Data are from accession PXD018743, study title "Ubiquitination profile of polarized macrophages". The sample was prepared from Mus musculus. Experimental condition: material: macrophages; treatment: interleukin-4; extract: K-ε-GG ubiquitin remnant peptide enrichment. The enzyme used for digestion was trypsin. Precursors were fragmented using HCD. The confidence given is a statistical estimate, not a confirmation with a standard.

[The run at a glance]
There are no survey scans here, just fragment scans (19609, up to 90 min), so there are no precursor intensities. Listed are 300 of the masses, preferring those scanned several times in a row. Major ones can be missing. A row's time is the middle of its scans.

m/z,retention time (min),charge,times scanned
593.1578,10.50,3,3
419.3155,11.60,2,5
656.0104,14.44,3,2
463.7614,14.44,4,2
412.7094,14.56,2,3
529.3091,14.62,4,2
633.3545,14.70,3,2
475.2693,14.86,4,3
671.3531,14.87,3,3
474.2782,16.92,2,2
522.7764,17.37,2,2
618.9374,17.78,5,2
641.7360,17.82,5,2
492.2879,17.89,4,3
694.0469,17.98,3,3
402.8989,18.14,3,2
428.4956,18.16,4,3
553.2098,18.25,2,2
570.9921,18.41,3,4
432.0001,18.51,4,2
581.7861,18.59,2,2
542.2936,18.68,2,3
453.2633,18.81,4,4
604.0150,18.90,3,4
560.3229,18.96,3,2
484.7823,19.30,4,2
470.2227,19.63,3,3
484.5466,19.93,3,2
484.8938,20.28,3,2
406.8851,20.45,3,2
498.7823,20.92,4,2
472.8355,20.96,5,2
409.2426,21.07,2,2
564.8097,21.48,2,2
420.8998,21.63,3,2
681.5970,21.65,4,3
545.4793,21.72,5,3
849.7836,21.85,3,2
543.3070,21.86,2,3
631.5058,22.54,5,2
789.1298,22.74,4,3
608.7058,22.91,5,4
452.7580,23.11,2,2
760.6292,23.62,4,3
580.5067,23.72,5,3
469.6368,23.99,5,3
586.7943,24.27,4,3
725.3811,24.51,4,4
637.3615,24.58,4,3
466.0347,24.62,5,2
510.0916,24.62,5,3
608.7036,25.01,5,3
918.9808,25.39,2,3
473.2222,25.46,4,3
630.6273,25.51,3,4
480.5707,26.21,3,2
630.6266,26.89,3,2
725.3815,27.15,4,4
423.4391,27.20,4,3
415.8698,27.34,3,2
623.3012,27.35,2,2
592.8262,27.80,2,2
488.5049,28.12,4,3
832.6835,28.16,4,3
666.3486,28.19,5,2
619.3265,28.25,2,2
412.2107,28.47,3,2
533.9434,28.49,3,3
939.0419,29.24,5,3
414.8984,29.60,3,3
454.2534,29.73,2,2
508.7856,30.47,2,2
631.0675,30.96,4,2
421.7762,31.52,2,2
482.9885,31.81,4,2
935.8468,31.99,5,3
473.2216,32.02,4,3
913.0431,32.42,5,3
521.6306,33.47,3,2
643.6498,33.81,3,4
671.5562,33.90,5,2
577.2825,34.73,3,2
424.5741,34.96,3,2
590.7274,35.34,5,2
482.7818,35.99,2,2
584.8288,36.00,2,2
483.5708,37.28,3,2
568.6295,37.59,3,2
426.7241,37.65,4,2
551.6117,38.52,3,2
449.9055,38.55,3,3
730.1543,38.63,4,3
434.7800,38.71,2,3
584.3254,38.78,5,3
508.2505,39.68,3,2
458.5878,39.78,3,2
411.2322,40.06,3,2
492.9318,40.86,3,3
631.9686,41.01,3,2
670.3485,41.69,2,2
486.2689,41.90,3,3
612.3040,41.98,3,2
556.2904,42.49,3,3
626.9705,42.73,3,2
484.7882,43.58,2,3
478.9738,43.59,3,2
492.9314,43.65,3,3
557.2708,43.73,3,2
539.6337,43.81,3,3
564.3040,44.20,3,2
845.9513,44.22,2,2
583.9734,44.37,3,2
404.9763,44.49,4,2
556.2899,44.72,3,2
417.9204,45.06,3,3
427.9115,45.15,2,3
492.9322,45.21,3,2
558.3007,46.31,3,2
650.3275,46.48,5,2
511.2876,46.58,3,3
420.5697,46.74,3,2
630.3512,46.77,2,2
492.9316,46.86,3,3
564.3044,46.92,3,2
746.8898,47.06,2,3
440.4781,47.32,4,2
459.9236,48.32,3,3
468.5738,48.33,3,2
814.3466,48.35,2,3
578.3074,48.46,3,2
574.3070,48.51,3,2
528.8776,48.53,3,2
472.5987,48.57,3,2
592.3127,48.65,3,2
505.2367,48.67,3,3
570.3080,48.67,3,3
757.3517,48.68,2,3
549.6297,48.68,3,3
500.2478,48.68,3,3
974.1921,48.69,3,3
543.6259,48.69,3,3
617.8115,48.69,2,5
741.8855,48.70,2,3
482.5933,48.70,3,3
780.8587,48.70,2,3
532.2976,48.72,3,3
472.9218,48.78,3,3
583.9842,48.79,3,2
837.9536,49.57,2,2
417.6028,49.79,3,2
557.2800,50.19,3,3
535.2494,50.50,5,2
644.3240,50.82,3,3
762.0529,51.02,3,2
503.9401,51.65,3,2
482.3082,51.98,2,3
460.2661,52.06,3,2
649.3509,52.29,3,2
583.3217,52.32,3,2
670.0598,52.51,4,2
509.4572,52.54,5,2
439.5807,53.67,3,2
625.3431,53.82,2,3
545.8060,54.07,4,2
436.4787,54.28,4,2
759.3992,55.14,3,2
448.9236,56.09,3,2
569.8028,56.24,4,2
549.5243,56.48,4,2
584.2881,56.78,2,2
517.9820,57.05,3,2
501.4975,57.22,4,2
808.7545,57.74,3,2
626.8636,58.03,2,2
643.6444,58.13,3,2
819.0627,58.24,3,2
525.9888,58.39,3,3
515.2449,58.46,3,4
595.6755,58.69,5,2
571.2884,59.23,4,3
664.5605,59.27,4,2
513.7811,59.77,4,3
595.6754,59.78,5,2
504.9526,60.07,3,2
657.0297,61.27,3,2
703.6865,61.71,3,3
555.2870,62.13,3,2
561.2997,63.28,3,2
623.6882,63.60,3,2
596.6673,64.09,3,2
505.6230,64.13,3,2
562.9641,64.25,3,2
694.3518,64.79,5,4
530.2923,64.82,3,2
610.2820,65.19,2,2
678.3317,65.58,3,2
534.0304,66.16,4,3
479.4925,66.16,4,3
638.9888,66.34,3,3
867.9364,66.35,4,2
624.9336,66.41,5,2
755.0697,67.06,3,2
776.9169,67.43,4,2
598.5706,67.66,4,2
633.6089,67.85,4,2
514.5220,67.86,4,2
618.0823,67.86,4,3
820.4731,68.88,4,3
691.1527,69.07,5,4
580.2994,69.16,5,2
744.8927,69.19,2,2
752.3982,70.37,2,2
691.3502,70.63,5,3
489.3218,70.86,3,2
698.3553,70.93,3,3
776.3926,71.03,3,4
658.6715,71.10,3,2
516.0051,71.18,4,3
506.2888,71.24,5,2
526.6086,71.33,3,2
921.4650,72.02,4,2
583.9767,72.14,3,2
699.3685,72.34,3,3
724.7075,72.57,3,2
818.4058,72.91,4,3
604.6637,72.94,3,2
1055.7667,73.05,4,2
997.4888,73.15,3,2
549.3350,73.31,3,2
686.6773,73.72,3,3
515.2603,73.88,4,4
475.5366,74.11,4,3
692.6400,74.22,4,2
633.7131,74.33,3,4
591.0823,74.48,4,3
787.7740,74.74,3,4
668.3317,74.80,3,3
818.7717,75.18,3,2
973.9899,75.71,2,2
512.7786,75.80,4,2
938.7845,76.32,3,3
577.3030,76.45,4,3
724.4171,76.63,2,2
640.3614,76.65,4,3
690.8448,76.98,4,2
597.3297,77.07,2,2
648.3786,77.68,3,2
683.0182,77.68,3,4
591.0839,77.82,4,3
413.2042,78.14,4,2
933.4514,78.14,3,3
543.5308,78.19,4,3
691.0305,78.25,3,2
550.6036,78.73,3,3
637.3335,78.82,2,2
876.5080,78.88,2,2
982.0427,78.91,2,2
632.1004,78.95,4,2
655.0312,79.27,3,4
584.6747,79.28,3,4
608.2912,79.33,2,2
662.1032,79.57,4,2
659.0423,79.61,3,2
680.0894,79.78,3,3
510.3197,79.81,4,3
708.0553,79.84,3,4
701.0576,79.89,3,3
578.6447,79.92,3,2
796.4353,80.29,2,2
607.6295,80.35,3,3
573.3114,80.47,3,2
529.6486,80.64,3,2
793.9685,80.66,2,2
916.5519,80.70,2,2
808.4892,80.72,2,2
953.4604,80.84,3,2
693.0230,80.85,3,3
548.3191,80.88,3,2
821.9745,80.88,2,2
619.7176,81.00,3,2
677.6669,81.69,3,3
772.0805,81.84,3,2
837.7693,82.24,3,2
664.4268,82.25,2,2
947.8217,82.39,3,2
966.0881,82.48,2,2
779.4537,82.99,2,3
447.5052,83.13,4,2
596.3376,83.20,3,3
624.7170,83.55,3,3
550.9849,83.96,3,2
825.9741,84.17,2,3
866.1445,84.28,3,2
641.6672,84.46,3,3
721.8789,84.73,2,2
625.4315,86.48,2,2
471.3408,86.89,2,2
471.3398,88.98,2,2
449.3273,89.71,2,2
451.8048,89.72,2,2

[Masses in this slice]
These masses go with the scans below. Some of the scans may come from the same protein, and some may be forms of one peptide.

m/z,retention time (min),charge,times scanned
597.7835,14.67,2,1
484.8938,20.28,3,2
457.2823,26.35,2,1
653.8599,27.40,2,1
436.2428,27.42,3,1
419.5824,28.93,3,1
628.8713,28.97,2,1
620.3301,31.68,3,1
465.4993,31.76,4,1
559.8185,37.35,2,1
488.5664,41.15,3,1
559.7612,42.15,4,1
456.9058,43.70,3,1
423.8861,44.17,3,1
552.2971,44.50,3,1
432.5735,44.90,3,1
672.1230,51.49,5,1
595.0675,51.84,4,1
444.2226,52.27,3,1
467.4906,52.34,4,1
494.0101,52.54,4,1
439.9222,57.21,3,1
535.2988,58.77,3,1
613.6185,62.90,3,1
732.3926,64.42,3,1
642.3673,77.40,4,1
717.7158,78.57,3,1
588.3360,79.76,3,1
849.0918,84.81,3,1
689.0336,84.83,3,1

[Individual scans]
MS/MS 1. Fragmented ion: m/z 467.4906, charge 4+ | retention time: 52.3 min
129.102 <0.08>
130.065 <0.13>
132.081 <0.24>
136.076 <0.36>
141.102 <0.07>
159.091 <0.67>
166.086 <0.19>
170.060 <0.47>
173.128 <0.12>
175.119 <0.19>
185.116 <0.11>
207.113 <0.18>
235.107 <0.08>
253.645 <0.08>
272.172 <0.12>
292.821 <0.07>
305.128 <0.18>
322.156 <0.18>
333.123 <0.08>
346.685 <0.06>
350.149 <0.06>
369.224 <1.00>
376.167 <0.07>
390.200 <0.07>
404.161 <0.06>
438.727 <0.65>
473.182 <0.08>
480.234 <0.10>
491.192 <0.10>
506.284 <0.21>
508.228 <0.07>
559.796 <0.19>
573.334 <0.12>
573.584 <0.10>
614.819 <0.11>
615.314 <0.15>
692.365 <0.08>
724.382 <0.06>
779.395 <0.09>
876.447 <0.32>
Suggested sequence: WYASLQK[GG]PSWHPPR [0.99]
Source protein: Translocator protein (Tspo, P50637)
What each peak is:
- 136.076: immonium Y
- 159.091: immonium W
- 175.119: y1+
- 185.116: y3++
- 207.113: YA-CO internal
- 235.107: YA internal
- 253.645: y4++
- 272.172: y2+
- 292.821: y7+++
- 322.156: a2+
- 346.685: y5++
- 350.149: b2+
- 369.224: y3+
- 390.200: y6++
- 438.727: y7++
- 506.284: y4+
- 508.228: PSWH internal
- 559.796: y8++
- 614.819: y9-H2O++
- 615.314: y9-NH3++
- 692.365: y5+
- 779.395: y6+
- 876.447: y7+

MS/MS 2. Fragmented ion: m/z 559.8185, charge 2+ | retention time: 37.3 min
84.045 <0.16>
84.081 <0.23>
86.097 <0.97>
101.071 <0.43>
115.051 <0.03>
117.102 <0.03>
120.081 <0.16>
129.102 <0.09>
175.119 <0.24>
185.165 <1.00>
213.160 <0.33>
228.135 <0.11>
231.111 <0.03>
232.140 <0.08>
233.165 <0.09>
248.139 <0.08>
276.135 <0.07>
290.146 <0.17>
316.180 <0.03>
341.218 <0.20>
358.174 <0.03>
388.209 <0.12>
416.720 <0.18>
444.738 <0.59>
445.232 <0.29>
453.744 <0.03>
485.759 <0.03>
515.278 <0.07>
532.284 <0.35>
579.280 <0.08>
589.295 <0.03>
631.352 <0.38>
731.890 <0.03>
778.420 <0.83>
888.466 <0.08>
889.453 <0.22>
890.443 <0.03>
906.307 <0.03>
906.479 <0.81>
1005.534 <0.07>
Suggested sequence: LVQFVK[GG]DR [0.99]
Source protein: Murine leukemia virus integrase C-terminal domain-containing protein (Q8C1S6) (or a close relative)
What each peak is:
- 84.045: immonium Q-NH3
- 86.097: immonium L/I
- 101.071: immonium Q
- 120.081: immonium F
- 175.119: y1+
- 185.165: a2+
- 213.160: b2+
- 228.135: VQ internal
- 248.139: QF-CO internal
- 276.135: QF internal
- 290.146: y2+
- 316.180: y4++
- 341.218: b3+
- 358.174: K[GG]D internal
- 444.738: y6-H2O++
- 445.232: y6-NH3++
- 453.744: y6++
- 532.284: y3+
- 631.352: y4+
- 778.420: y5+
- 888.466: y6-H2O+
- 889.453: y6-NH3+
- 906.479: y6+

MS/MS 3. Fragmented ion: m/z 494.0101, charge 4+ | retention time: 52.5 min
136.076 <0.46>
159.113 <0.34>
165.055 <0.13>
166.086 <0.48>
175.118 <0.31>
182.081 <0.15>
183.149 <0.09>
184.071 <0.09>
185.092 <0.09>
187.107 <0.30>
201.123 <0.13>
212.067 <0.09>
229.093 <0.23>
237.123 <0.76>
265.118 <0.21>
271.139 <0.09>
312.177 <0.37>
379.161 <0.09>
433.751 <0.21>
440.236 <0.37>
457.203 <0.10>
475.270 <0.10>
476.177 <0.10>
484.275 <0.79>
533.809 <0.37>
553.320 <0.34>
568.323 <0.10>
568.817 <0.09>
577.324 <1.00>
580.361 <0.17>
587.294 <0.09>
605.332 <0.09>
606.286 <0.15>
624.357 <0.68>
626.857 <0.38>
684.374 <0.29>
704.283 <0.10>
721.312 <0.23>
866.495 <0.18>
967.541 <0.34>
Suggested sequence: TYNNLDVSVTK[GG]ALQHR [0.99]
Source protein: 5'-AMP-activated protein kinase subunit gamma-1 (Prkag1, O54950)
What each peak is:
- 136.076: immonium Y
- 159.113: VS-CO internal
- 175.118: y1+
- 187.107: VS internal
- 201.123: VT internal
- 229.093: NN internal
- 237.123: a2+
- 265.118: b2+
- 312.177: y2+
- 379.161: b3+
- 433.751: y6++
- 440.236: y3+
- 457.203: NNLD internal
- 475.270: y7-H2O++
- 476.177: b4-NH3+
- 484.275: y7++
- 533.809: y8++
- 553.320: y4+
- 568.323: y9-H2O++
- 568.817: y9-NH3++
- 577.324: y9++
- 606.286: b5+
- 624.357: y5+
- 626.857: y10++
- 684.374: y11++
- 704.283: b6-NH3+
- 721.312: b6+
- 866.495: y6+
- 967.541: y7+

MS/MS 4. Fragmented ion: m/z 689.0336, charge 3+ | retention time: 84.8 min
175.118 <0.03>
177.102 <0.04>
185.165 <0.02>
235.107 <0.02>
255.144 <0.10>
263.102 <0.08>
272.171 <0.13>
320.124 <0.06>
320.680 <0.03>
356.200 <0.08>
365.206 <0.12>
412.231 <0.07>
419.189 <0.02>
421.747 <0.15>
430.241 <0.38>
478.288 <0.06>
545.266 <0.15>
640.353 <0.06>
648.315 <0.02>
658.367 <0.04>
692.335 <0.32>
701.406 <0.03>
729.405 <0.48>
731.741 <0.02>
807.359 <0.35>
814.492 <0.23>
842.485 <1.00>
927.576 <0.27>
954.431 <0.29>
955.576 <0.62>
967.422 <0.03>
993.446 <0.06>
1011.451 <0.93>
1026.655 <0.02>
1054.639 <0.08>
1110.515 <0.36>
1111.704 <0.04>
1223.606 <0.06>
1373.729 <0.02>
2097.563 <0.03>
Suggested sequence: RPFGISALIVGFDFDGTPR [0.99]
Source protein: Proteasome subunit alpha type-7 (Psma7, Q9Z2U0)
What each peak is:
- 175.118: y1+
- 235.107: FD-CO internal
- 255.144: y2-NH3+
- 263.102: FD internal
- 272.171: y2+
- 320.124: GFD internal
- 320.680: b6-H2O++
- 365.206: b7++
- 412.231: y4-H2O+
- 419.189: VGFD internal
- 421.747: b8++
- 430.241: y4+
- 478.288: b9++
- 545.266: y5+
- 640.353: b6-H2O+
- 658.367: b6+
- 692.335: y6+
- 701.406: a7+
- 729.405: b7+
- 807.359: y7+
- 814.492: a8+
- 842.485: b8+
- 927.576: a9+
- 954.431: y8+
- 955.576: b9+
- 993.446: y9-H2O+
- 1011.451: y9+
- 1054.639: b10+
- 1110.515: y10+
- 1223.606: y11+

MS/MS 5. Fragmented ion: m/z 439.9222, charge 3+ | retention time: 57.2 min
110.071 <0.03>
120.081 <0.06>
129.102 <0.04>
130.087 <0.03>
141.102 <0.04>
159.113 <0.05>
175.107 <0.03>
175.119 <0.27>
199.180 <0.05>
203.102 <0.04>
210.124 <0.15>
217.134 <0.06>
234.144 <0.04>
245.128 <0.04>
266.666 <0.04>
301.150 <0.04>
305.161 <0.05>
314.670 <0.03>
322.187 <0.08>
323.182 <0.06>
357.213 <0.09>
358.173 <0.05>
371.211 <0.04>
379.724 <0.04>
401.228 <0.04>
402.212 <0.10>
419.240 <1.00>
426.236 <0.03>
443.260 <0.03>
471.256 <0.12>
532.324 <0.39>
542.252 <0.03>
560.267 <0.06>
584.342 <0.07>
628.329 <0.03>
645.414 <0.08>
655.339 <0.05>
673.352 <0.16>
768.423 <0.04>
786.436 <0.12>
Suggested sequence: TTK[GG]DIILPFR [0.99]
Source protein: AP-2 complex subunit mu (Ap2m1, P84091)
What each peak is:
- 120.081: immonium F
- 175.107: a2+
- 175.119: y1+
- 203.102: b2+
- 210.124: y3++
- 217.134: PF-CO internal
- 245.128: PF internal
- 266.666: y4++
- 305.161: y2-NH3+
- 322.187: y2+
- 358.173: K[GG]D internal
- 401.228: y3-H2O+
- 402.212: y3-NH3+
- 419.240: y3+
- 471.256: K[GG]DI internal
- 532.324: y4+
- 542.252: b4-H2O+
- 560.267: b4+
- 584.342: K[GG]DII internal
- 645.414: y5+
- 655.339: b5-H2O+
- 673.352: b5+
- 768.423: b6-H2O+
- 786.436: b6+

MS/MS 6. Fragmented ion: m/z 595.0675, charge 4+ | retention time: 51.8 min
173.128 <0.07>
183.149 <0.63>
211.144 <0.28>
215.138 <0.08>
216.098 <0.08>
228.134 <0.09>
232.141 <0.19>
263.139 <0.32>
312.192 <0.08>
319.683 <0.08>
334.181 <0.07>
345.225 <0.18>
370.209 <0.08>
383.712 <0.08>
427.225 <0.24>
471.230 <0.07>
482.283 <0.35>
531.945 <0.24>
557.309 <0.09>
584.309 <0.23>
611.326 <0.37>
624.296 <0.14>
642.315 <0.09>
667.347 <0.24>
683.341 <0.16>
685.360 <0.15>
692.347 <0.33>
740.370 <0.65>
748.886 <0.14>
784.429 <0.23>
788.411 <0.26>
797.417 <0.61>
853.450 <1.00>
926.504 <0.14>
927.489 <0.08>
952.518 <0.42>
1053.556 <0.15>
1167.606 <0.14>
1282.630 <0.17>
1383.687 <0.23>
Suggested sequence: INNK[GG]TVPLTDNTVIEEHLGR [0.99]
Source protein: Large ribosomal subunit protein uL30-like 1 (Rpl7l1, Q9D8M4)
What each peak is:
- 183.149: PL-CO internal
- 211.144: PL internal
- 215.138: LT internal
- 216.098: NT internal
- 228.134: b2+
- 232.141: y2+
- 312.192: PLT internal
- 334.181: b5-H2O++
- 345.225: y3+
- 383.712: b6-H2O++
- 427.225: y7++
- 471.230: NNK[GG] internal
- 482.283: y4+
- 531.945: y14+++
- 584.309: b4+
- 611.326: y5+
- 667.347: b5-H2O+
- 683.341: y12-H2O++
- 685.360: b5+
- 692.347: y12++
- 740.370: y6+
- 748.886: y13++
- 784.429: b6+
- 788.411: y14-H2O++
- 797.417: y14++
- 853.450: y7+
- 952.518: y8+
- 1053.556: y9+
- 1167.606: y10+
- 1282.630: y11+
- 1383.687: y12+

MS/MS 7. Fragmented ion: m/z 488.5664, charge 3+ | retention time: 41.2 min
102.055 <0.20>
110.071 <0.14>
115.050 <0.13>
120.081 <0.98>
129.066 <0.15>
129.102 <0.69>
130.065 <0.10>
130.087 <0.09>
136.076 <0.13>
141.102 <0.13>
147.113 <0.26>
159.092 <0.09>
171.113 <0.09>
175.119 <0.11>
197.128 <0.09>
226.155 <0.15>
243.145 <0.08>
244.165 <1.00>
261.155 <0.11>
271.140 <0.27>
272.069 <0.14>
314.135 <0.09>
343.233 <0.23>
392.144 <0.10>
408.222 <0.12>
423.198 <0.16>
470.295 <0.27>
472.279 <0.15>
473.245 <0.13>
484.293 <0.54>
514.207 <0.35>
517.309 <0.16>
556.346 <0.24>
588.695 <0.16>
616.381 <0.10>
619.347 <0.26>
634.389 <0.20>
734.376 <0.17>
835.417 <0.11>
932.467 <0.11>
Suggested sequence: EC[Carbamidomethyl]K[GG]PTDFEVPK [0.99]
Source protein: Nucleolar protein 9 (Nop9, Q8BMC4)
What each peak is:
- 102.055: a1+
- 120.081: immonium F
- 129.102: y1-H2O+
- 130.087: y1-NH3+
- 147.113: y1+
- 197.128: VP internal
- 226.155: y2-H2O+
- 244.165: y2+
- 272.069: b2-H2O+
- 314.135: PTD internal
- 343.233: y3+
- 392.144: DFE internal
- 472.279: y4+
- 514.207: b3-H2O+
- 619.347: y5+
- 734.376: y6+
- 835.417: y7+
- 932.467: y8+

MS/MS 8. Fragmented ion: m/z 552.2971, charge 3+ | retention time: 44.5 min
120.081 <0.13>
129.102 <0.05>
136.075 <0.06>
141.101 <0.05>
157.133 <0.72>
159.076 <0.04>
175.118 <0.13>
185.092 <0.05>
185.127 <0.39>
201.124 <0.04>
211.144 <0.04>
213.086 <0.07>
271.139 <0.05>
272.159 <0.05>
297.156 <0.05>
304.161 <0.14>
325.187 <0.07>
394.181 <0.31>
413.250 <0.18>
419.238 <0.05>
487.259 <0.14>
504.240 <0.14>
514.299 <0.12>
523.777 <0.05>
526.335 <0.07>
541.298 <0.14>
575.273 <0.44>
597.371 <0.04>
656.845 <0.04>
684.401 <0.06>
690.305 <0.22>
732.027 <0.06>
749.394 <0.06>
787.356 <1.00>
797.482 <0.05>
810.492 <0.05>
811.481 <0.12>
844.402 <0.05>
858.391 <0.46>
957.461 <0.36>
Suggested sequence: ALSALK[GG]VAPDAAEER [0.99]
Source protein: Nucleolar protein 9 (Nop9, Q8BMC4)
What each peak is:
- 157.133: a2+
- 159.076: SA internal
- 175.118: y1+
- 185.092: PD-CO internal
- 185.127: b2+
- 201.124: LS internal
- 213.086: PD internal
- 272.159: b3+
- 304.161: y2+
- 325.187: b4-H2O+
- 394.181: y7++
- 413.250: K[GG]VA internal
- 504.240: y4+
- 514.299: SALK[GG] internal
- 526.335: ALK[GG]V internal
- 575.273: y5+
- 656.845: y11++
- 690.305: y6+
- 787.356: y7+
- 797.482: b7+
- 858.391: y8+
- 957.461: y9+

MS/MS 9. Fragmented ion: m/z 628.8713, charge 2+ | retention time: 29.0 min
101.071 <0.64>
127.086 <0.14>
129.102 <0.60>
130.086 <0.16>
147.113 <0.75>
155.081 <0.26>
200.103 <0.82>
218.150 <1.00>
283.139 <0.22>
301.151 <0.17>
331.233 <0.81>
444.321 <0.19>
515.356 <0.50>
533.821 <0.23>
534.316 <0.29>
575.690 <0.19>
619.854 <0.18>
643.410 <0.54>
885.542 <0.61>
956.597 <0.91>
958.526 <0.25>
Suggested sequence: ATQAK[GG]QALLAK [0.99]
Source protein: Large ribosomal subunit protein uL30-like 1 (Rpl7l1, Q9D8M4)
What each peak is:
- 101.071: immonium Q
- 129.102: y1-H2O+
- 130.086: y1-NH3+
- 147.113: y1+
- 155.081: b2-H2O+
- 200.103: QA internal
- 218.150: y2+
- 283.139: b3-H2O+
- 301.151: b3+
- 331.233: y3+
- 444.321: y4+
- 515.356: y5+
- 534.316: y9-NH3++
- 619.854: precursor-H2O++
- 643.410: y6+
- 885.542: y7+
- 956.597: y8+

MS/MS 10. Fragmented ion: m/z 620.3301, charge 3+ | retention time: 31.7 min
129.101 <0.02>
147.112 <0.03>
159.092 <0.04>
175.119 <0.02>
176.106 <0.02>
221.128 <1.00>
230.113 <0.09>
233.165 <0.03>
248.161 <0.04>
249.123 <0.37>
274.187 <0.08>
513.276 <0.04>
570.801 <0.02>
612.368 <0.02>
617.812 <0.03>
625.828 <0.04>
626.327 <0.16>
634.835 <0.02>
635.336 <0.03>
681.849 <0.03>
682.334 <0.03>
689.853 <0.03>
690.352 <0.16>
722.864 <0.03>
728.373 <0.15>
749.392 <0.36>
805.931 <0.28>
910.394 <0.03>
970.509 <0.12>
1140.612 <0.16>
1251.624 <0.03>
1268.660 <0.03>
Suggested sequence: TFITQQGIK[GG]SQHQTK [0.99]
Source protein: AP-2 complex subunit mu (Ap2m1, P84091)
What each peak is:
- 129.101: y1-H2O+
- 147.112: y1+
- 221.128: a2+
- 230.113: TQ internal
- 248.161: y2+
- 249.123: b2+
- 513.276: y4+
- 570.801: y9++
- 625.828: y10-H2O++
- 626.327: y10-NH3++
- 634.835: y10++
- 635.336: y10++ 13C
- 689.853: y11-H2O++
- 690.352: y11-NH3++
- 728.373: y6+
- 749.392: y12++
- 805.931: y13++
- 970.509: y7+
- 1140.612: y9+
- 1251.624: y10-NH3+
- 1268.660: y10+

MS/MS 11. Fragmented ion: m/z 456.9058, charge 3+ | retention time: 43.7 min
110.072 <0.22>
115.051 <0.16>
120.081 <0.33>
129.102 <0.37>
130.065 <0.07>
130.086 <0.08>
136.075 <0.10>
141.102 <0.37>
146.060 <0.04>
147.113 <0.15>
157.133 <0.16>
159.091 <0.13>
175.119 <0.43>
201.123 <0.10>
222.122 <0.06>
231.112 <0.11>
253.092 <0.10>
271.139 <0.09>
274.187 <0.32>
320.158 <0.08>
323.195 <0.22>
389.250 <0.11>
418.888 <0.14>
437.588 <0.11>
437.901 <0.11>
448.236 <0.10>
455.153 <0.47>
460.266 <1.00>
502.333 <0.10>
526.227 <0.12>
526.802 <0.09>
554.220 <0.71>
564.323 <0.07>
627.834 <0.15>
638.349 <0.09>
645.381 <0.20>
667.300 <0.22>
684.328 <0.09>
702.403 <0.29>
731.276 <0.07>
Suggested sequence: SDHDVIK[GG]WVR [0.99]
Source protein: AP-2 complex subunit mu (Ap2m1, P84091)
What each peak is:
- 110.072: immonium H
- 159.091: immonium W
- 175.119: y1+
- 222.122: y3-NH3++
- 253.092: DH internal
- 274.187: y2+
- 455.153: b4+
- 460.266: y3+
- 526.227: a5+
- 554.220: b5+
- 667.300: b6+
- 702.403: y4+

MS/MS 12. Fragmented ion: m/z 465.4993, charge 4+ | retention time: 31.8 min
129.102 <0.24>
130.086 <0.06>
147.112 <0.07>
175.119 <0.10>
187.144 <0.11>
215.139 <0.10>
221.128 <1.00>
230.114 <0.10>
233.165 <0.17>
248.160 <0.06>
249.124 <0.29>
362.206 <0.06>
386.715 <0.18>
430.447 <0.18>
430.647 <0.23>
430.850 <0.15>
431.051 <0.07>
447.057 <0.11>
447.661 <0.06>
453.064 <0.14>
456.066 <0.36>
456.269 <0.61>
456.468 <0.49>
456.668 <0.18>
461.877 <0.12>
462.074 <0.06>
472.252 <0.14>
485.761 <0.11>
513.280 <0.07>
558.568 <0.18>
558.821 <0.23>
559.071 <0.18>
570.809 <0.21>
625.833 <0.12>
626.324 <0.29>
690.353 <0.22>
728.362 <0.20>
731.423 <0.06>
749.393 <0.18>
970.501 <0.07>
The same neutral mass as scan 10, in a different charge state and at about the same time. Recurring here: scan 10's b2+, y1+, y2+, y4+, y6+, y7+, y9++ and y12++.
Suggested sequence: TFITQQGIK[GG]SQHQTK [0.99]
Source protein: AP-2 complex subunit mu (Ap2m1, P84091)
What each peak is:
- 129.102: y1-H2O+
- 130.086: y1-NH3+
- 147.112: y1+
- 221.128: a2+
- 248.160: y2+
- 249.124: b2+
- 362.206: b3+
- 485.761: y7++
- 513.280: y4+
- 570.809: y9++
- 625.833: y10-H2O++
- 626.324: y10-NH3++
- 690.353: y11-NH3++
- 728.362: y6+
- 749.393: y12++
- 970.501: y7+

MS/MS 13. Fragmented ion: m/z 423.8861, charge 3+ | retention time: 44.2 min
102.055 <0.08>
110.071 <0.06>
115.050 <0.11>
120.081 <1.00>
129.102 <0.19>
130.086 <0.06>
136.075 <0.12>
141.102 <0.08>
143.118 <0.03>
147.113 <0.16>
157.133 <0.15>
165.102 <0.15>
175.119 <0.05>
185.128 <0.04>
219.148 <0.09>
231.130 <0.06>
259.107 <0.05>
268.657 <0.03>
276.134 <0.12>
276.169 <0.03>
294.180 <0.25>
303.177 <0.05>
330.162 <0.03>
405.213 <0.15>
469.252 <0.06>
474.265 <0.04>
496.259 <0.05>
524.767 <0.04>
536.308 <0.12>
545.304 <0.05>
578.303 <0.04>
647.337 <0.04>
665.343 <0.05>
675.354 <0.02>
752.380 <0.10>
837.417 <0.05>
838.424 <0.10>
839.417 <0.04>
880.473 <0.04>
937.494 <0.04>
Suggested sequence: FQK[GG]SELEFK [0.99]
Source protein: N-acetylneuraminate-9-phosphate synthase (Nans, Q99J77)
What each peak is:
- 102.055: immonium E
- 120.081: immonium F
- 129.102: y1-H2O+
- 130.086: y1-NH3+
- 147.113: y1+
- 259.107: b2-NH3+
- 268.657: y4++
- 276.134: b2+
- 276.169: y2-H2O+
- 294.180: y2+
- 405.213: y3-H2O+
- 536.308: y4+
- 647.337: y5-H2O+
- 665.343: y5+
- 752.380: y6+

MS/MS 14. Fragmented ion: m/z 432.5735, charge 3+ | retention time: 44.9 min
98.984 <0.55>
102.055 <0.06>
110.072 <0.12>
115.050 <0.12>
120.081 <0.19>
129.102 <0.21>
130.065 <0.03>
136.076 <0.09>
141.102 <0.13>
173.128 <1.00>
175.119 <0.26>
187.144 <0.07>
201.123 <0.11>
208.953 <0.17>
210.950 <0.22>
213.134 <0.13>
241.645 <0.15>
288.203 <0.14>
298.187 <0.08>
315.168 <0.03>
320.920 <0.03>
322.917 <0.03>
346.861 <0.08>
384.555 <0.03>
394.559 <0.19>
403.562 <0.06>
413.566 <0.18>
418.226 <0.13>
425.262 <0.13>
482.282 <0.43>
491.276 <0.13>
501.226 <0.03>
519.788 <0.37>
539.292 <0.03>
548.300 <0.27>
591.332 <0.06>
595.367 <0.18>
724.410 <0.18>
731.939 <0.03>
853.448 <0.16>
Suggested sequence: SLK[GG]EELGHLR [0.99]
Source protein: Centrosomal protein CCDC61 (Ccdc61, Q3UJV1)
What each peak is:
- 102.055: immonium E
- 110.072: immonium H
- 173.128: a2+
- 175.119: y1+
- 201.123: b2+
- 213.134: y3++
- 241.645: y4++
- 288.203: y2+
- 298.187: y5++
- 403.562: y9+++
- 418.226: y7-H2O++
- 425.262: y3+
- 482.282: y4+
- 501.226: K[GG]EE internal
- 539.292: y8-H2O++
- 548.300: y8++
- 595.367: y5+
- 724.410: y6+
- 853.448: y7+

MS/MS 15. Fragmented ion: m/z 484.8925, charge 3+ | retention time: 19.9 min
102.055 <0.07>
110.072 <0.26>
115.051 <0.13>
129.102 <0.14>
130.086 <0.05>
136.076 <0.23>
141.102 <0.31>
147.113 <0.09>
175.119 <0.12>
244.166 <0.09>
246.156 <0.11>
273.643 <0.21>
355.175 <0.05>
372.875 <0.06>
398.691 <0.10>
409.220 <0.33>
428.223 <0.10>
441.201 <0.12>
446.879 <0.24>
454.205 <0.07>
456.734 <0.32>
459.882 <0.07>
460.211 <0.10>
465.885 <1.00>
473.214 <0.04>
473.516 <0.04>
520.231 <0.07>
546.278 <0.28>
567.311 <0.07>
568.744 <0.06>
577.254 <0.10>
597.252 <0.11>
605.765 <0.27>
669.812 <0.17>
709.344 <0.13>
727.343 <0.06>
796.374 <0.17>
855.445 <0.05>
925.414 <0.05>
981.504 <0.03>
Suggested sequence: K[GG]GNNESYHYAR [0.99]
Source protein: 1,4-alpha-glucan-branching enzyme (Gbe1, Q9D6Y9)
What each peak is:
- 102.055: immonium E
- 110.072: immonium H
- 136.076: immonium Y
- 175.119: y1+
- 246.156: y2+
- 273.643: y4++
- 355.175: y5++
- 398.691: y6++
- 409.220: y3+
- 520.231: y8++
- 546.278: y4+
- 568.744: y9-NH3++
- 577.254: y9++
- 597.252: y10-NH3++
- 605.765: y10++
- 709.344: y5+
- 796.374: y6+
- 925.414: y7+

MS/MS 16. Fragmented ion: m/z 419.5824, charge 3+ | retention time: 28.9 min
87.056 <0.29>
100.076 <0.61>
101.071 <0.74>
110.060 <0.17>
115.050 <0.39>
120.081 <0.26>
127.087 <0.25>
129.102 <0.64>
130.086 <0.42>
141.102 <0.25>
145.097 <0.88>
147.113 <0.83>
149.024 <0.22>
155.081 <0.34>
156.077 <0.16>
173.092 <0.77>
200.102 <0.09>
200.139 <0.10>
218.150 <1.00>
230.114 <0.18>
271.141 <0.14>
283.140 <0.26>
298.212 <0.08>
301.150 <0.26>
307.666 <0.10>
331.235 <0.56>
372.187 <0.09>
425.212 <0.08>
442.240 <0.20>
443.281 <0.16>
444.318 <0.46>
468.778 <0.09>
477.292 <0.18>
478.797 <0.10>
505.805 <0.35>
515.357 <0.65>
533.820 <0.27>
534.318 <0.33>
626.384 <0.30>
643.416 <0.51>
Same neutral mass as scan 9, at another charge and at about the same time. The peaks in common include that scan's b3+, y1+, y2+, y3+, y4+, y5+ and y6+.
Suggested sequence: ATQAK[GG]QALLAK [0.99]
Source protein: Large ribosomal subunit protein uL30-like 1 (Rpl7l1, Q9D8M4)
What each peak is:
- 101.071: immonium Q
- 129.102: y1-H2O+
- 130.086: y1-NH3+
- 145.097: a2+
- 147.113: y1+
- 155.081: b2-H2O+
- 173.092: b2+
- 200.102: QA internal
- 200.139: y2-H2O+
- 218.150: y2+
- 230.114: TQ internal
- 283.140: b3-H2O+
- 298.212: ALL internal
- 301.150: b3+
- 307.666: b5++
- 331.235: y3+
- 372.187: b4+
- 442.240: QAK[GG] internal
- 443.281: y7++
- 444.318: y4+
- 478.797: y8++
- 515.357: y5+
- 534.318: y9-NH3++
- 626.384: y6-NH3+
- 643.416: y6+

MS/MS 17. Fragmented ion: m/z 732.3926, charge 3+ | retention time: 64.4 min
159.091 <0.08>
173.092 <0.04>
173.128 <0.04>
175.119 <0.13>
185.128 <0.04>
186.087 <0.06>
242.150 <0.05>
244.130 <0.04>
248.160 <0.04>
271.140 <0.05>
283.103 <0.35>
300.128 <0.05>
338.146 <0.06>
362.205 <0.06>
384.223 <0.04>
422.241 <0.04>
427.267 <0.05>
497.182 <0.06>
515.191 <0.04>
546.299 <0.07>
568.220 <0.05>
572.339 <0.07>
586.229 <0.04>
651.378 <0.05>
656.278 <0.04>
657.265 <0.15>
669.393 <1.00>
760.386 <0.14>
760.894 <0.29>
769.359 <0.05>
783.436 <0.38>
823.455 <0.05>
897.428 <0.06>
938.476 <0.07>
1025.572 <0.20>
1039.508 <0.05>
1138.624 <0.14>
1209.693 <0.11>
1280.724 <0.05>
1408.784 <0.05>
Suggested sequence: QGNMTAALQAALK[GG]NPPINTK [0.99]
Source protein: Actin-related protein 2/3 complex subunit 5 (Arpc5, Q9CPW4)
What each peak is:
- 173.092: y3-NH3++
- 185.128: AL internal
- 186.087: b2+
- 242.150: LQ internal
- 244.130: TAA internal
- 248.160: y2+
- 271.140: QAA internal
- 283.103: b3-NH3+
- 300.128: b3+
- 362.205: y3+
- 384.223: AALQ internal
- 422.241: NPPI internal
- 427.267: ALK[GG] internal
- 515.191: b5-NH3+
- 572.339: y5+
- 586.229: b6-NH3+
- 651.378: y6-H2O+
- 656.278: b7-H2O+
- 657.265: b7-NH3+
- 669.393: y6+
- 769.359: b8-H2O+
- 783.436: y7+
- 897.428: b9-H2O+
- 1025.572: y8+
- 1209.693: y10+
- 1280.724: y11+
- 1408.784: y12+

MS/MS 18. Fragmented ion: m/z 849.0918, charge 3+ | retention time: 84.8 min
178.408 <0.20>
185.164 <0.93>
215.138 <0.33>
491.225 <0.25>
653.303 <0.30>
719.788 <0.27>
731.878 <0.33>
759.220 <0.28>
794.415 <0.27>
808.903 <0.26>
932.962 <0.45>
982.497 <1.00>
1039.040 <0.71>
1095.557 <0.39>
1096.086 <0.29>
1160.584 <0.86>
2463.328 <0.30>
Suggested sequence: no peptide assigned

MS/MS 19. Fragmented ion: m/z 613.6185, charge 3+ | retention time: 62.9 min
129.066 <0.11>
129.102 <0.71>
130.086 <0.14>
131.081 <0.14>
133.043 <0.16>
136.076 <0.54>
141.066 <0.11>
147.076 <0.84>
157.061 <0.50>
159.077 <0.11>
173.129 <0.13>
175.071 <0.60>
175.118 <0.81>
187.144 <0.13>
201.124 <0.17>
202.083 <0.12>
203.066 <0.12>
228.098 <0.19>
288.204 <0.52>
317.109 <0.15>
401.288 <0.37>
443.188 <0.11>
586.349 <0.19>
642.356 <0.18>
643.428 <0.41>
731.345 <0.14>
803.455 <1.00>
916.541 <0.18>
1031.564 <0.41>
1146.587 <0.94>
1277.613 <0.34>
Suggested sequence: SSADSNMDDIC[Carbamidomethyl]K[GG]LLR [0.99]
Source protein: WASH complex subunit 5 (Washc5, Q8C2E7)
What each peak is:
- 131.081: SA-CO internal
- 133.043: immonium C(cam)
- 141.066: SA-H2O internal
- 147.076: a2+
- 157.061: b2-H2O+
- 159.077: SA internal
- 175.071: b2+
- 175.118: y1+
- 202.083: SN internal
- 203.066: DS internal
- 228.098: b3-H2O+
- 288.204: y2+
- 317.109: DSN internal
- 401.288: y3+
- 643.428: y4+
- 731.345: y11-NH3++
- 803.455: y5+
- 916.541: y6+
- 1031.564: y7+
- 1146.587: y8+
- 1277.613: y9+

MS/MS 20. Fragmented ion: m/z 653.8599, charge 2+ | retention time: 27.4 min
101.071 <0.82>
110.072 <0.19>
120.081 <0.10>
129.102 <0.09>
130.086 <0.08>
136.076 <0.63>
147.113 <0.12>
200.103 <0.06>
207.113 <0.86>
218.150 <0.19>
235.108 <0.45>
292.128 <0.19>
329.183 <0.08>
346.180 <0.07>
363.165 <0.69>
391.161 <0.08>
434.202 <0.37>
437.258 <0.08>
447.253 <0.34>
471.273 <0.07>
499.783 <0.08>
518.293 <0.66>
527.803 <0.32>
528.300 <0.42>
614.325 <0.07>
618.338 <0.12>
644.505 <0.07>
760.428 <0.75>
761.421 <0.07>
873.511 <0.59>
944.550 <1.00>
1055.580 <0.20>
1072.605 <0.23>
Suggested sequence: AYQALK[GG]ATQAK [0.99]
Source protein: Large ribosomal subunit protein uL30-like 1 (Rpl7l1, Q9D8M4)
What each peak is:
- 101.071: immonium Q
- 129.102: y1-H2O+
- 130.086: y1-NH3+
- 136.076: immonium Y
- 147.113: y1+
- 200.103: QA internal
- 207.113: a2+
- 218.150: y2+
- 235.108: b2+
- 292.128: YQ internal
- 329.183: y3-NH3+
- 363.165: b3+
- 434.202: b4+
- 437.258: y7++
- 447.253: y4+
- 518.293: y5+
- 527.803: y9-H2O++
- 528.300: y9-NH3++
- 618.338: y10++
- 760.428: y6+
- 873.511: y7+
- 944.550: y8+
- 1055.580: y9-NH3+
- 1072.605: y9+

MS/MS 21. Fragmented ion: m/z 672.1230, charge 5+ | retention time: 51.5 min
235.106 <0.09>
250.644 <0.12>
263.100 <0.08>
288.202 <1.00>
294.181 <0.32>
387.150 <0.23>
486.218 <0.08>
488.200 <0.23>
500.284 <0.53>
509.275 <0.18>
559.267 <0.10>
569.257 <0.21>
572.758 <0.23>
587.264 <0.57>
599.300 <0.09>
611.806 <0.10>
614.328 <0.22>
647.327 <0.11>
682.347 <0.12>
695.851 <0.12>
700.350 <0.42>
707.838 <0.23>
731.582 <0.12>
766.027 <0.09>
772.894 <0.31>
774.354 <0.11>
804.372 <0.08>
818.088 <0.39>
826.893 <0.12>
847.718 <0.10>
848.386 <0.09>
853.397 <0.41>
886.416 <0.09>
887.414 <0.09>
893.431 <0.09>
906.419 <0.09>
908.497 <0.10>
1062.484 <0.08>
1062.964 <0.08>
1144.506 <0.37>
Suggested sequence: TPSSDVLVFDYTK[GG]HPAKPDPSGEC[Carbamidomethyl]NPDLR [0.85]; alternatively TPSSDVLVFDYTKHPAK[GG]PDPSGEC[Carbamidomethyl]NPDLR [0.05]
The fragments leave the site open.
Source protein: Histone-binding protein RBBP7 (Rbbp7, Q60973)
What each peak is (top candidate):
- 235.106: FD-CO internal
- 250.644: y4++
- 263.100: FD internal
- 288.202: y2+
- 387.150: PSSD internal
- 486.218: PSSDV internal
- 488.200: b5+
- 500.284: y4+
- 509.275: PAKPD internal
- 559.267: a6+
- 569.257: b6-H2O+
- 572.758: y10++
- 587.264: b6+
- 599.300: PSSDVL internal
- 614.328: y5+
- 682.347: b7-H2O+
- 700.350: b7+
- 766.027: y19+++
- 774.354: y6+
- 804.372: y20+++
- 826.893: y15++
- 853.397: y21+++
- 886.416: y22+++
- 1144.506: y10+

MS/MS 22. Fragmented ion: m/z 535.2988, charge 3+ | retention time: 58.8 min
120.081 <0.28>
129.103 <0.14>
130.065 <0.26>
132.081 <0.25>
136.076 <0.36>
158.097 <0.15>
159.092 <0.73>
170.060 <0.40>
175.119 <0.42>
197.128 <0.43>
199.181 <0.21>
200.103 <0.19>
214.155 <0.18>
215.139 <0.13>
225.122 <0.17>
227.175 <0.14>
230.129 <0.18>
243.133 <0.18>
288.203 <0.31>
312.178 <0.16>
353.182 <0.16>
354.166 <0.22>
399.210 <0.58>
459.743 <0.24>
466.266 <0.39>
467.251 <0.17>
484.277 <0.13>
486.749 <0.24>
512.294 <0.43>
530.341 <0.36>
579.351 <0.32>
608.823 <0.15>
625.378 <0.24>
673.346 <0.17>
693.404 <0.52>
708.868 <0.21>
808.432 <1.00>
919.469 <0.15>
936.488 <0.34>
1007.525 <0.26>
Suggested sequence: QLELLAQDYK[GG]LR [0.99]
Source protein: Mitofusin-2 (Mfn2, Q80U63)
What each peak is:
- 136.076: immonium Y
- 175.119: y1+
- 199.181: LL-CO internal
- 200.103: AQ internal
- 214.155: a2+
- 215.139: LE-CO internal
- 225.122: b2-NH3+
- 227.175: LL internal
- 243.133: LE internal
- 288.203: y2+
- 353.182: b3-H2O+
- 354.166: b3-NH3+
- 459.743: y6-H2O++
- 466.266: b4-H2O+
- 467.251: b4-NH3+
- 484.277: b4+
- 530.341: y3+
- 579.351: b5-H2O+
- 693.404: y4+
- 808.432: y5+
- 919.469: y6-NH3+
- 936.488: y6+
- 1007.525: y7+

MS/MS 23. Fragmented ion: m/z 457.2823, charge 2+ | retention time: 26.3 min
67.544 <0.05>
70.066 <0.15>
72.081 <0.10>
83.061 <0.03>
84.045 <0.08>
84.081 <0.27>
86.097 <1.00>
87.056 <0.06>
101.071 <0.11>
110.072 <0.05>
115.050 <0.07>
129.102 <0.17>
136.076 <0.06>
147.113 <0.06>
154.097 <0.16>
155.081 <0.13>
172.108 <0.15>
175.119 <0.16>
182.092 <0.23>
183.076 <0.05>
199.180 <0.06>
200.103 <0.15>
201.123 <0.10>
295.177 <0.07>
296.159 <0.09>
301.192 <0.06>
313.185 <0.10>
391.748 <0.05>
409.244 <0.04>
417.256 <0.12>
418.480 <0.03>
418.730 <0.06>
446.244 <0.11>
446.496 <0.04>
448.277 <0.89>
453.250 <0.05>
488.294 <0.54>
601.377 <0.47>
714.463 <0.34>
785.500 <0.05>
Suggested sequence: QALLAK[GG]R [0.99]
Source protein: Large ribosomal subunit protein uL30-like 1 (Rpl7l1, Q9D8M4)
What each peak is:
- 84.045: immonium Q-NH3
- 86.097: immonium L/I
- 101.071: a1+
- 172.108: a2+
- 175.119: y1+
- 182.092: b2-H2O+
- 183.076: b2-NH3+
- 200.103: b2+
- 295.177: b3-H2O+
- 296.159: b3-NH3+
- 301.192: y4++
- 313.185: b3+
- 409.244: b4-NH3+
- 417.256: y2+
- 448.277: precursor-H2O++
- 488.294: y3+
- 601.377: y4+
- 714.463: y5+
- 785.500: y6+

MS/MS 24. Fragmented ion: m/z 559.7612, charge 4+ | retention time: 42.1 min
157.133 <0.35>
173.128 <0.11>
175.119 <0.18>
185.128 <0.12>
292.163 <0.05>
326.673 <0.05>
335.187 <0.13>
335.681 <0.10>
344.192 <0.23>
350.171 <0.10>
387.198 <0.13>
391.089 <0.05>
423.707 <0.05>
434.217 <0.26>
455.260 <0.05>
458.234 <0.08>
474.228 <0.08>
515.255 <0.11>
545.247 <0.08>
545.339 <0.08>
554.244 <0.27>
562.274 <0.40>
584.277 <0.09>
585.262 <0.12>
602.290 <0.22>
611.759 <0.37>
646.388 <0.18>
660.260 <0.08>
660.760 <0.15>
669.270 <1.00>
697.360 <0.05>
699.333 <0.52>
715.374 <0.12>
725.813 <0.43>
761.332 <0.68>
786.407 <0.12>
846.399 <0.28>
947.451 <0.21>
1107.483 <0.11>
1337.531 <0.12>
Suggested sequence: SGK[GG]QSIAIDDC[Carbamidomethyl]TFHQC[Carbamidomethyl]VR [0.99]
Source protein: AP-2 complex subunit mu (Ap2m1, P84091)
What each peak is:
- 157.133: IA-CO internal
- 175.119: y1+
- 185.128: IA internal
- 350.171: y5++
- 387.198: b3+
- 391.089: DDC[Carbamidomethyl] internal
- 423.707: y6++
- 434.217: y3+
- 458.234: K[GG]QS internal
- 474.228: y7++
- 515.255: b4+
- 545.247: y4-NH3+
- 554.244: y8++
- 562.274: y4+
- 584.277: b5-H2O+
- 585.262: b5-NH3+
- 602.290: b5+
- 611.759: y9++
- 660.260: y10-H2O++
- 660.760: y10-NH3++
- 669.270: y10++
- 697.360: b6-H2O+
- 699.333: y5+
- 715.374: b6+
- 725.813: y11++
- 761.332: y12++
- 786.407: b7+
- 846.399: y6+
- 947.451: y7+
- 1107.483: y8+
- 1337.531: y10+

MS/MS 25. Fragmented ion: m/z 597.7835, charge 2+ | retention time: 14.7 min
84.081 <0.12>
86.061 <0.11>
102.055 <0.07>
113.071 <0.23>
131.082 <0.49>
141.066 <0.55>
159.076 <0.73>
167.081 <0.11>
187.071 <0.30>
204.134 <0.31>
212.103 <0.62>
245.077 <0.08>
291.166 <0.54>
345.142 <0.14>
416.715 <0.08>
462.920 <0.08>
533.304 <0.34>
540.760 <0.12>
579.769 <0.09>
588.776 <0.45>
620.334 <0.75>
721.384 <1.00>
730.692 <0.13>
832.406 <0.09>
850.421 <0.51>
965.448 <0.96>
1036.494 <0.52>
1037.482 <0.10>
Suggested sequence: GTADETSK[GG]SGK [0.99]
Source protein: AP-2 complex subunit mu (Ap2m1, P84091)
What each peak is:
- 84.081: immonium K-NH3
- 102.055: immonium E
- 131.082: a2+
- 141.066: b2-H2O+
- 159.076: b2+
- 187.071: AD internal
- 204.134: y2+
- 212.103: b3-H2O+
- 245.077: DE internal
- 291.166: y3+
- 345.142: b4+
- 416.715: y7-H2O++
- 533.304: y4+
- 588.776: precursor-H2O++
- 620.334: y5+
- 721.384: y6+
- 832.406: y7-H2O+
- 850.421: y7+
- 965.448: y8+
- 1036.494: y9+

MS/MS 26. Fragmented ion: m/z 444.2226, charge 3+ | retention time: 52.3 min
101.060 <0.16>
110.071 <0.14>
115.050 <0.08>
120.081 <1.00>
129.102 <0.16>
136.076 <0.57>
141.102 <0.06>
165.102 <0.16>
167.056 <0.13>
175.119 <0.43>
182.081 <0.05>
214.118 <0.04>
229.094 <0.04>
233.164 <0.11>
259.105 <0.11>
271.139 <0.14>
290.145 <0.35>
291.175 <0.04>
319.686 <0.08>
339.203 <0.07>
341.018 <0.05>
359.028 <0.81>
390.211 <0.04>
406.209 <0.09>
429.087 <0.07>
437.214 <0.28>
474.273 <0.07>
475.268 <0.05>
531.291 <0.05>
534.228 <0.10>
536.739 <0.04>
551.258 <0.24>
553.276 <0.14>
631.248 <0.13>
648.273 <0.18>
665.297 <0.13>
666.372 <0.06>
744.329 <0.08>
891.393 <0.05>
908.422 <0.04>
Suggested sequence: YK[GG]FLNNFDR [0.99]
Source protein: 1,4-alpha-glucan-branching enzyme (Gbe1, Q9D6Y9)
What each peak is:
- 120.081: immonium F
- 136.076: immonium Y
- 175.119: y1+
- 229.094: NN internal
- 290.145: y2+
- 390.211: K[GG]F internal
- 406.209: b2+
- 437.214: y3+
- 534.228: y4-NH3+
- 551.258: y4+
- 553.276: b3+
- 648.273: y5-NH3+
- 665.297: y5+
- 908.422: y7-NH3+

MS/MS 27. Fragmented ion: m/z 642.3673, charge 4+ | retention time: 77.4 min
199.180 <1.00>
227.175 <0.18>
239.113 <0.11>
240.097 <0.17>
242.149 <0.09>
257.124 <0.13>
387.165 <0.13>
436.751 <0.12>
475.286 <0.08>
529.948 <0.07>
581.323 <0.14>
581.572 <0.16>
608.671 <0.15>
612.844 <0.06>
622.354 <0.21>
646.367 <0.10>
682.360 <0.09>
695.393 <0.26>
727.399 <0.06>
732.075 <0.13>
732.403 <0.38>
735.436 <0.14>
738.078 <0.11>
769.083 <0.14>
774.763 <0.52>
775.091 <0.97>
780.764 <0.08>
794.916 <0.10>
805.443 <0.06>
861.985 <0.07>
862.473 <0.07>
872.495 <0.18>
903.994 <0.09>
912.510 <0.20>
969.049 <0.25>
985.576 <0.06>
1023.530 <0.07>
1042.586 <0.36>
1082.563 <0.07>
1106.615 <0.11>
Suggested sequence: LIQQFLTLRPDQQLHIFNTLK [0.99]
Source protein: Phosphatidate cytidylyltransferase 2 (Cds2, Q99L43)
What each peak is:
- 199.180: a2+
- 227.175: b2+
- 242.149: IQ internal
- 257.124: QQ internal
- 436.751: y7++
- 475.286: y4+
- 608.671: y15+++
- 612.844: y10-NH3++
- 622.354: y5+
- 646.367: y16+++
- 695.393: y17+++
- 735.436: y6+
- 738.078: y18+++
- 780.764: y19+++
- 805.443: y13++
- 861.985: y14++
- 872.495: y7+
- 903.994: y15-NH3++
- 912.510: y15++
- 969.049: y16++
- 985.576: y8+
- 1042.586: y17++
- 1106.615: y18++

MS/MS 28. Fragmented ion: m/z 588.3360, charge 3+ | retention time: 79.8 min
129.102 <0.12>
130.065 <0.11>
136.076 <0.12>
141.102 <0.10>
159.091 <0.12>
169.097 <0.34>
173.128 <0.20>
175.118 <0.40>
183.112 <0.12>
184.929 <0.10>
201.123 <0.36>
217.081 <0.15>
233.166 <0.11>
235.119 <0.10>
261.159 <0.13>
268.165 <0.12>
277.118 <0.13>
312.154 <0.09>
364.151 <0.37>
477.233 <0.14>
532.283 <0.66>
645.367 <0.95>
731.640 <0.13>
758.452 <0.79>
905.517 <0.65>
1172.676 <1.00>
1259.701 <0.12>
Suggested sequence: LSEFIPAVFLLK[GG]DR via the M+1 peak [0.99]
Source protein: WASH complex subunit 5 (Washc5, Q8C2E7)
What each peak is:
- 141.102: PA-CO internal
- 169.097: PA internal
- 173.128: a2+
- 175.118: y1+
- 183.112: b2-H2O+
- 201.123: b2+
- 217.081: SE internal
- 233.166: FI-CO internal
- 261.159: FI internal
- 268.165: PAV internal
- 277.118: EF internal
- 312.154: b3-H2O+
- 364.151: SEF internal
- 477.233: b4+
- 532.283: y3+
- 645.367: y4+
- 758.452: y5+
- 905.517: y6+
- 1172.676: y9+

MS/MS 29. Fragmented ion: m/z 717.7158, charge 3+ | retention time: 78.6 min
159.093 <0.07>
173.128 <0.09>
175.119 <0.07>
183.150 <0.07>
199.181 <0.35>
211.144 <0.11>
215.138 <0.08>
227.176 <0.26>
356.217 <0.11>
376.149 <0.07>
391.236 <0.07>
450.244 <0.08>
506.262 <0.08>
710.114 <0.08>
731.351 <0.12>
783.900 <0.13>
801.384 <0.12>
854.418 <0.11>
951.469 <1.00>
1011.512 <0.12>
Suggested sequence: LLEIDPYLK[GG]PFAADFQR via the M+1 peak [0.90]
Source protein: 1,4-alpha-glucan-branching enzyme (Gbe1, Q9D6Y9)
What each peak is:
- 175.119: y1+
- 199.181: a2+
- 227.176: b2+
- 356.217: b3+
- 376.149: DPY internal
- 450.244: y3+
- 783.900: y12++
- 854.418: y7+
- 951.469: y8+

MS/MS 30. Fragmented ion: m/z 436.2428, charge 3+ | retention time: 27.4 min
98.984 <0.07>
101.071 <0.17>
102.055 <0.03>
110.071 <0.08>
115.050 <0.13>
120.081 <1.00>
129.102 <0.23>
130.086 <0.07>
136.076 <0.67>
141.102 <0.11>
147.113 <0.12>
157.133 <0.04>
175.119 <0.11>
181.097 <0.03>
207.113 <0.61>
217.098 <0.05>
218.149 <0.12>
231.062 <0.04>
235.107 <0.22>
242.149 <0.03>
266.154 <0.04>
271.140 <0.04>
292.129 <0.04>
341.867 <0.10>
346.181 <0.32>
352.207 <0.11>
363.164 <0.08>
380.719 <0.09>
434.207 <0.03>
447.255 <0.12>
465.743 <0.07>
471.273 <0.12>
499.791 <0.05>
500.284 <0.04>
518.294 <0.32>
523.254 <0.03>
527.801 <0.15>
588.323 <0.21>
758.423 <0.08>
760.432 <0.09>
The same neutral mass as scan 20, in a different charge state and at about the same time. Shared peaks include scan 20's b2+, b3+, b4+, y1+, y2+, y4+, y5+ and y6+.
Suggested sequence: AYQALK[GG]ATQAK [0.99]
Source protein: Large ribosomal subunit protein uL30-like 1 (Rpl7l1, Q9D8M4)
What each peak is:
- 101.071: immonium Q
- 129.102: y1-H2O+
- 130.086: y1-NH3+
- 136.076: immonium Y
- 147.113: y1+
- 207.113: a2+
- 217.098: b2-H2O+
- 218.149: y2+
- 235.107: b2+
- 292.129: YQ internal
- 363.164: b3+
- 380.719: y6++
- 434.207: b4+
- 447.255: y4+
- 500.284: y5-H2O+
- 518.294: y5+
- 527.801: y9-H2O++
- 760.432: y6+

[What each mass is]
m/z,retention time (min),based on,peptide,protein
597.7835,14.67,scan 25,GTADETSK[GG]SGK,Ap2m1
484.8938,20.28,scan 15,K[GG]GNNESYHYAR,Gbe1
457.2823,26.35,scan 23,QALLAK[GG]R,Rpl7l1
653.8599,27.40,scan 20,AYQALK[GG]ATQAK,Rpl7l1
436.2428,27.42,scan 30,AYQALK[GG]ATQAK,Rpl7l1
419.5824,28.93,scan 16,ATQAK[GG]QALLAK,Rpl7l1
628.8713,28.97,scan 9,ATQAK[GG]QALLAK,Rpl7l1
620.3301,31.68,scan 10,TFITQQGIK[GG]SQHQTK,Ap2m1
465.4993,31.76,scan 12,TFITQQGIK[GG]SQHQTK,Ap2m1
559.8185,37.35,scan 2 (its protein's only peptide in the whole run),LVQFVK[GG]DR,Murine leukemia virus integrase C-terminal domain-containing protein (Q8C1S6) (or a close relative) (rests on one peptide)
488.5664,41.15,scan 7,EC[Carbamidomethyl]K[GG]PTDFEVPK,Nop9
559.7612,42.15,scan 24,SGK[GG]QSIAIDDC[Carbamidomethyl]TFHQC[Carbamidomethyl]VR,Ap2m1
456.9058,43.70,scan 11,SDHDVIK[GG]WVR,Ap2m1
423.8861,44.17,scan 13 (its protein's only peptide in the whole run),FQK[GG]SELEFK,Nans (rests on one peptide)
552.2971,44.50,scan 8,ALSALK[GG]VAPDAAEER,Nop9
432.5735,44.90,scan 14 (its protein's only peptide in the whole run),SLK[GG]EELGHLR,Ccdc61 (rests on one peptide)
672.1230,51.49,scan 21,TPSSDVLVFDYTK[GG]HPAKPDPSGEC[Carbamidomethyl]NPDLR (site uncertain),Rbbp7
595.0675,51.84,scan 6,INNK[GG]TVPLTDNTVIEEHLGR,Rpl7l1
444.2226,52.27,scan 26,YK[GG]FLNNFDR,Gbe1
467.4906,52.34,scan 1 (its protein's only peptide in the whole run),WYASLQK[GG]PSWHPPR,Tspo (rests on one peptide)
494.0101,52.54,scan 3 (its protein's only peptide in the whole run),TYNNLDVSVTK[GG]ALQHR,Prkag1 (rests on one peptide)
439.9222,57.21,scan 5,TTK[GG]DIILPFR,Ap2m1
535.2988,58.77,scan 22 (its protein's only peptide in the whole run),QLELLAQDYK[GG]LR,Mfn2 (rests on one peptide)
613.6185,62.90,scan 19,SSADSNMDDIC[Carbamidomethyl]K[GG]LLR,Washc5
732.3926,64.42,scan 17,QGNMTAALQAALK[GG]NPPINTK,Arpc5
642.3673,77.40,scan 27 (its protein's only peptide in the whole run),LIQQFLTLRPDQQLHIFNTLK,Cds2 (rests on one peptide)
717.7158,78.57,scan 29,LLEIDPYLK[GG]PFAADFQR via the M+1 peak,Gbe1
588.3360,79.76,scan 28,LSEFIPAVFLLK[GG]DR via the M+1 peak,Washc5
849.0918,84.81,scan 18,not assigned,-
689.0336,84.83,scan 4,RPFGISALIVGFDFDGTPR,Psma7

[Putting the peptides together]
- Scans 5, 10, 11, 12, 24 and 25: 5 peptides of AP-2 complex subunit mu (Ap2m1, P84091). These scans cover residues 131-145, 228-253, 279-288 and 414-423 of its 435 residues.
- Scans 6, 9, 16, 20, 23 and 30: 4 peptides of Large ribosomal subunit protein uL30-like 1 (Rpl7l1, Q9D8M4). These scans cover residues 23-40 and 160-179 of its 246 residues.
- Scans 7 and 8: 2 peptides of Nucleolar protein 9 (Nop9, Q8BMC4). These scans cover residues 68-82 and 241-251 of its 636 residues.
- Scans 15, 26 and 29: 3 peptides of 1,4-alpha-glucan-branching enzyme (Gbe1, Q9D6Y9). These scans cover residues 31-47, 554-564 and 577-585 of its 702 residues.
- Scans 19 and 28: 2 peptides of WASH complex subunit 5 (Washc5, Q8C2E7). These scans cover residues 32-45 and 177-191 of its 1159 residues.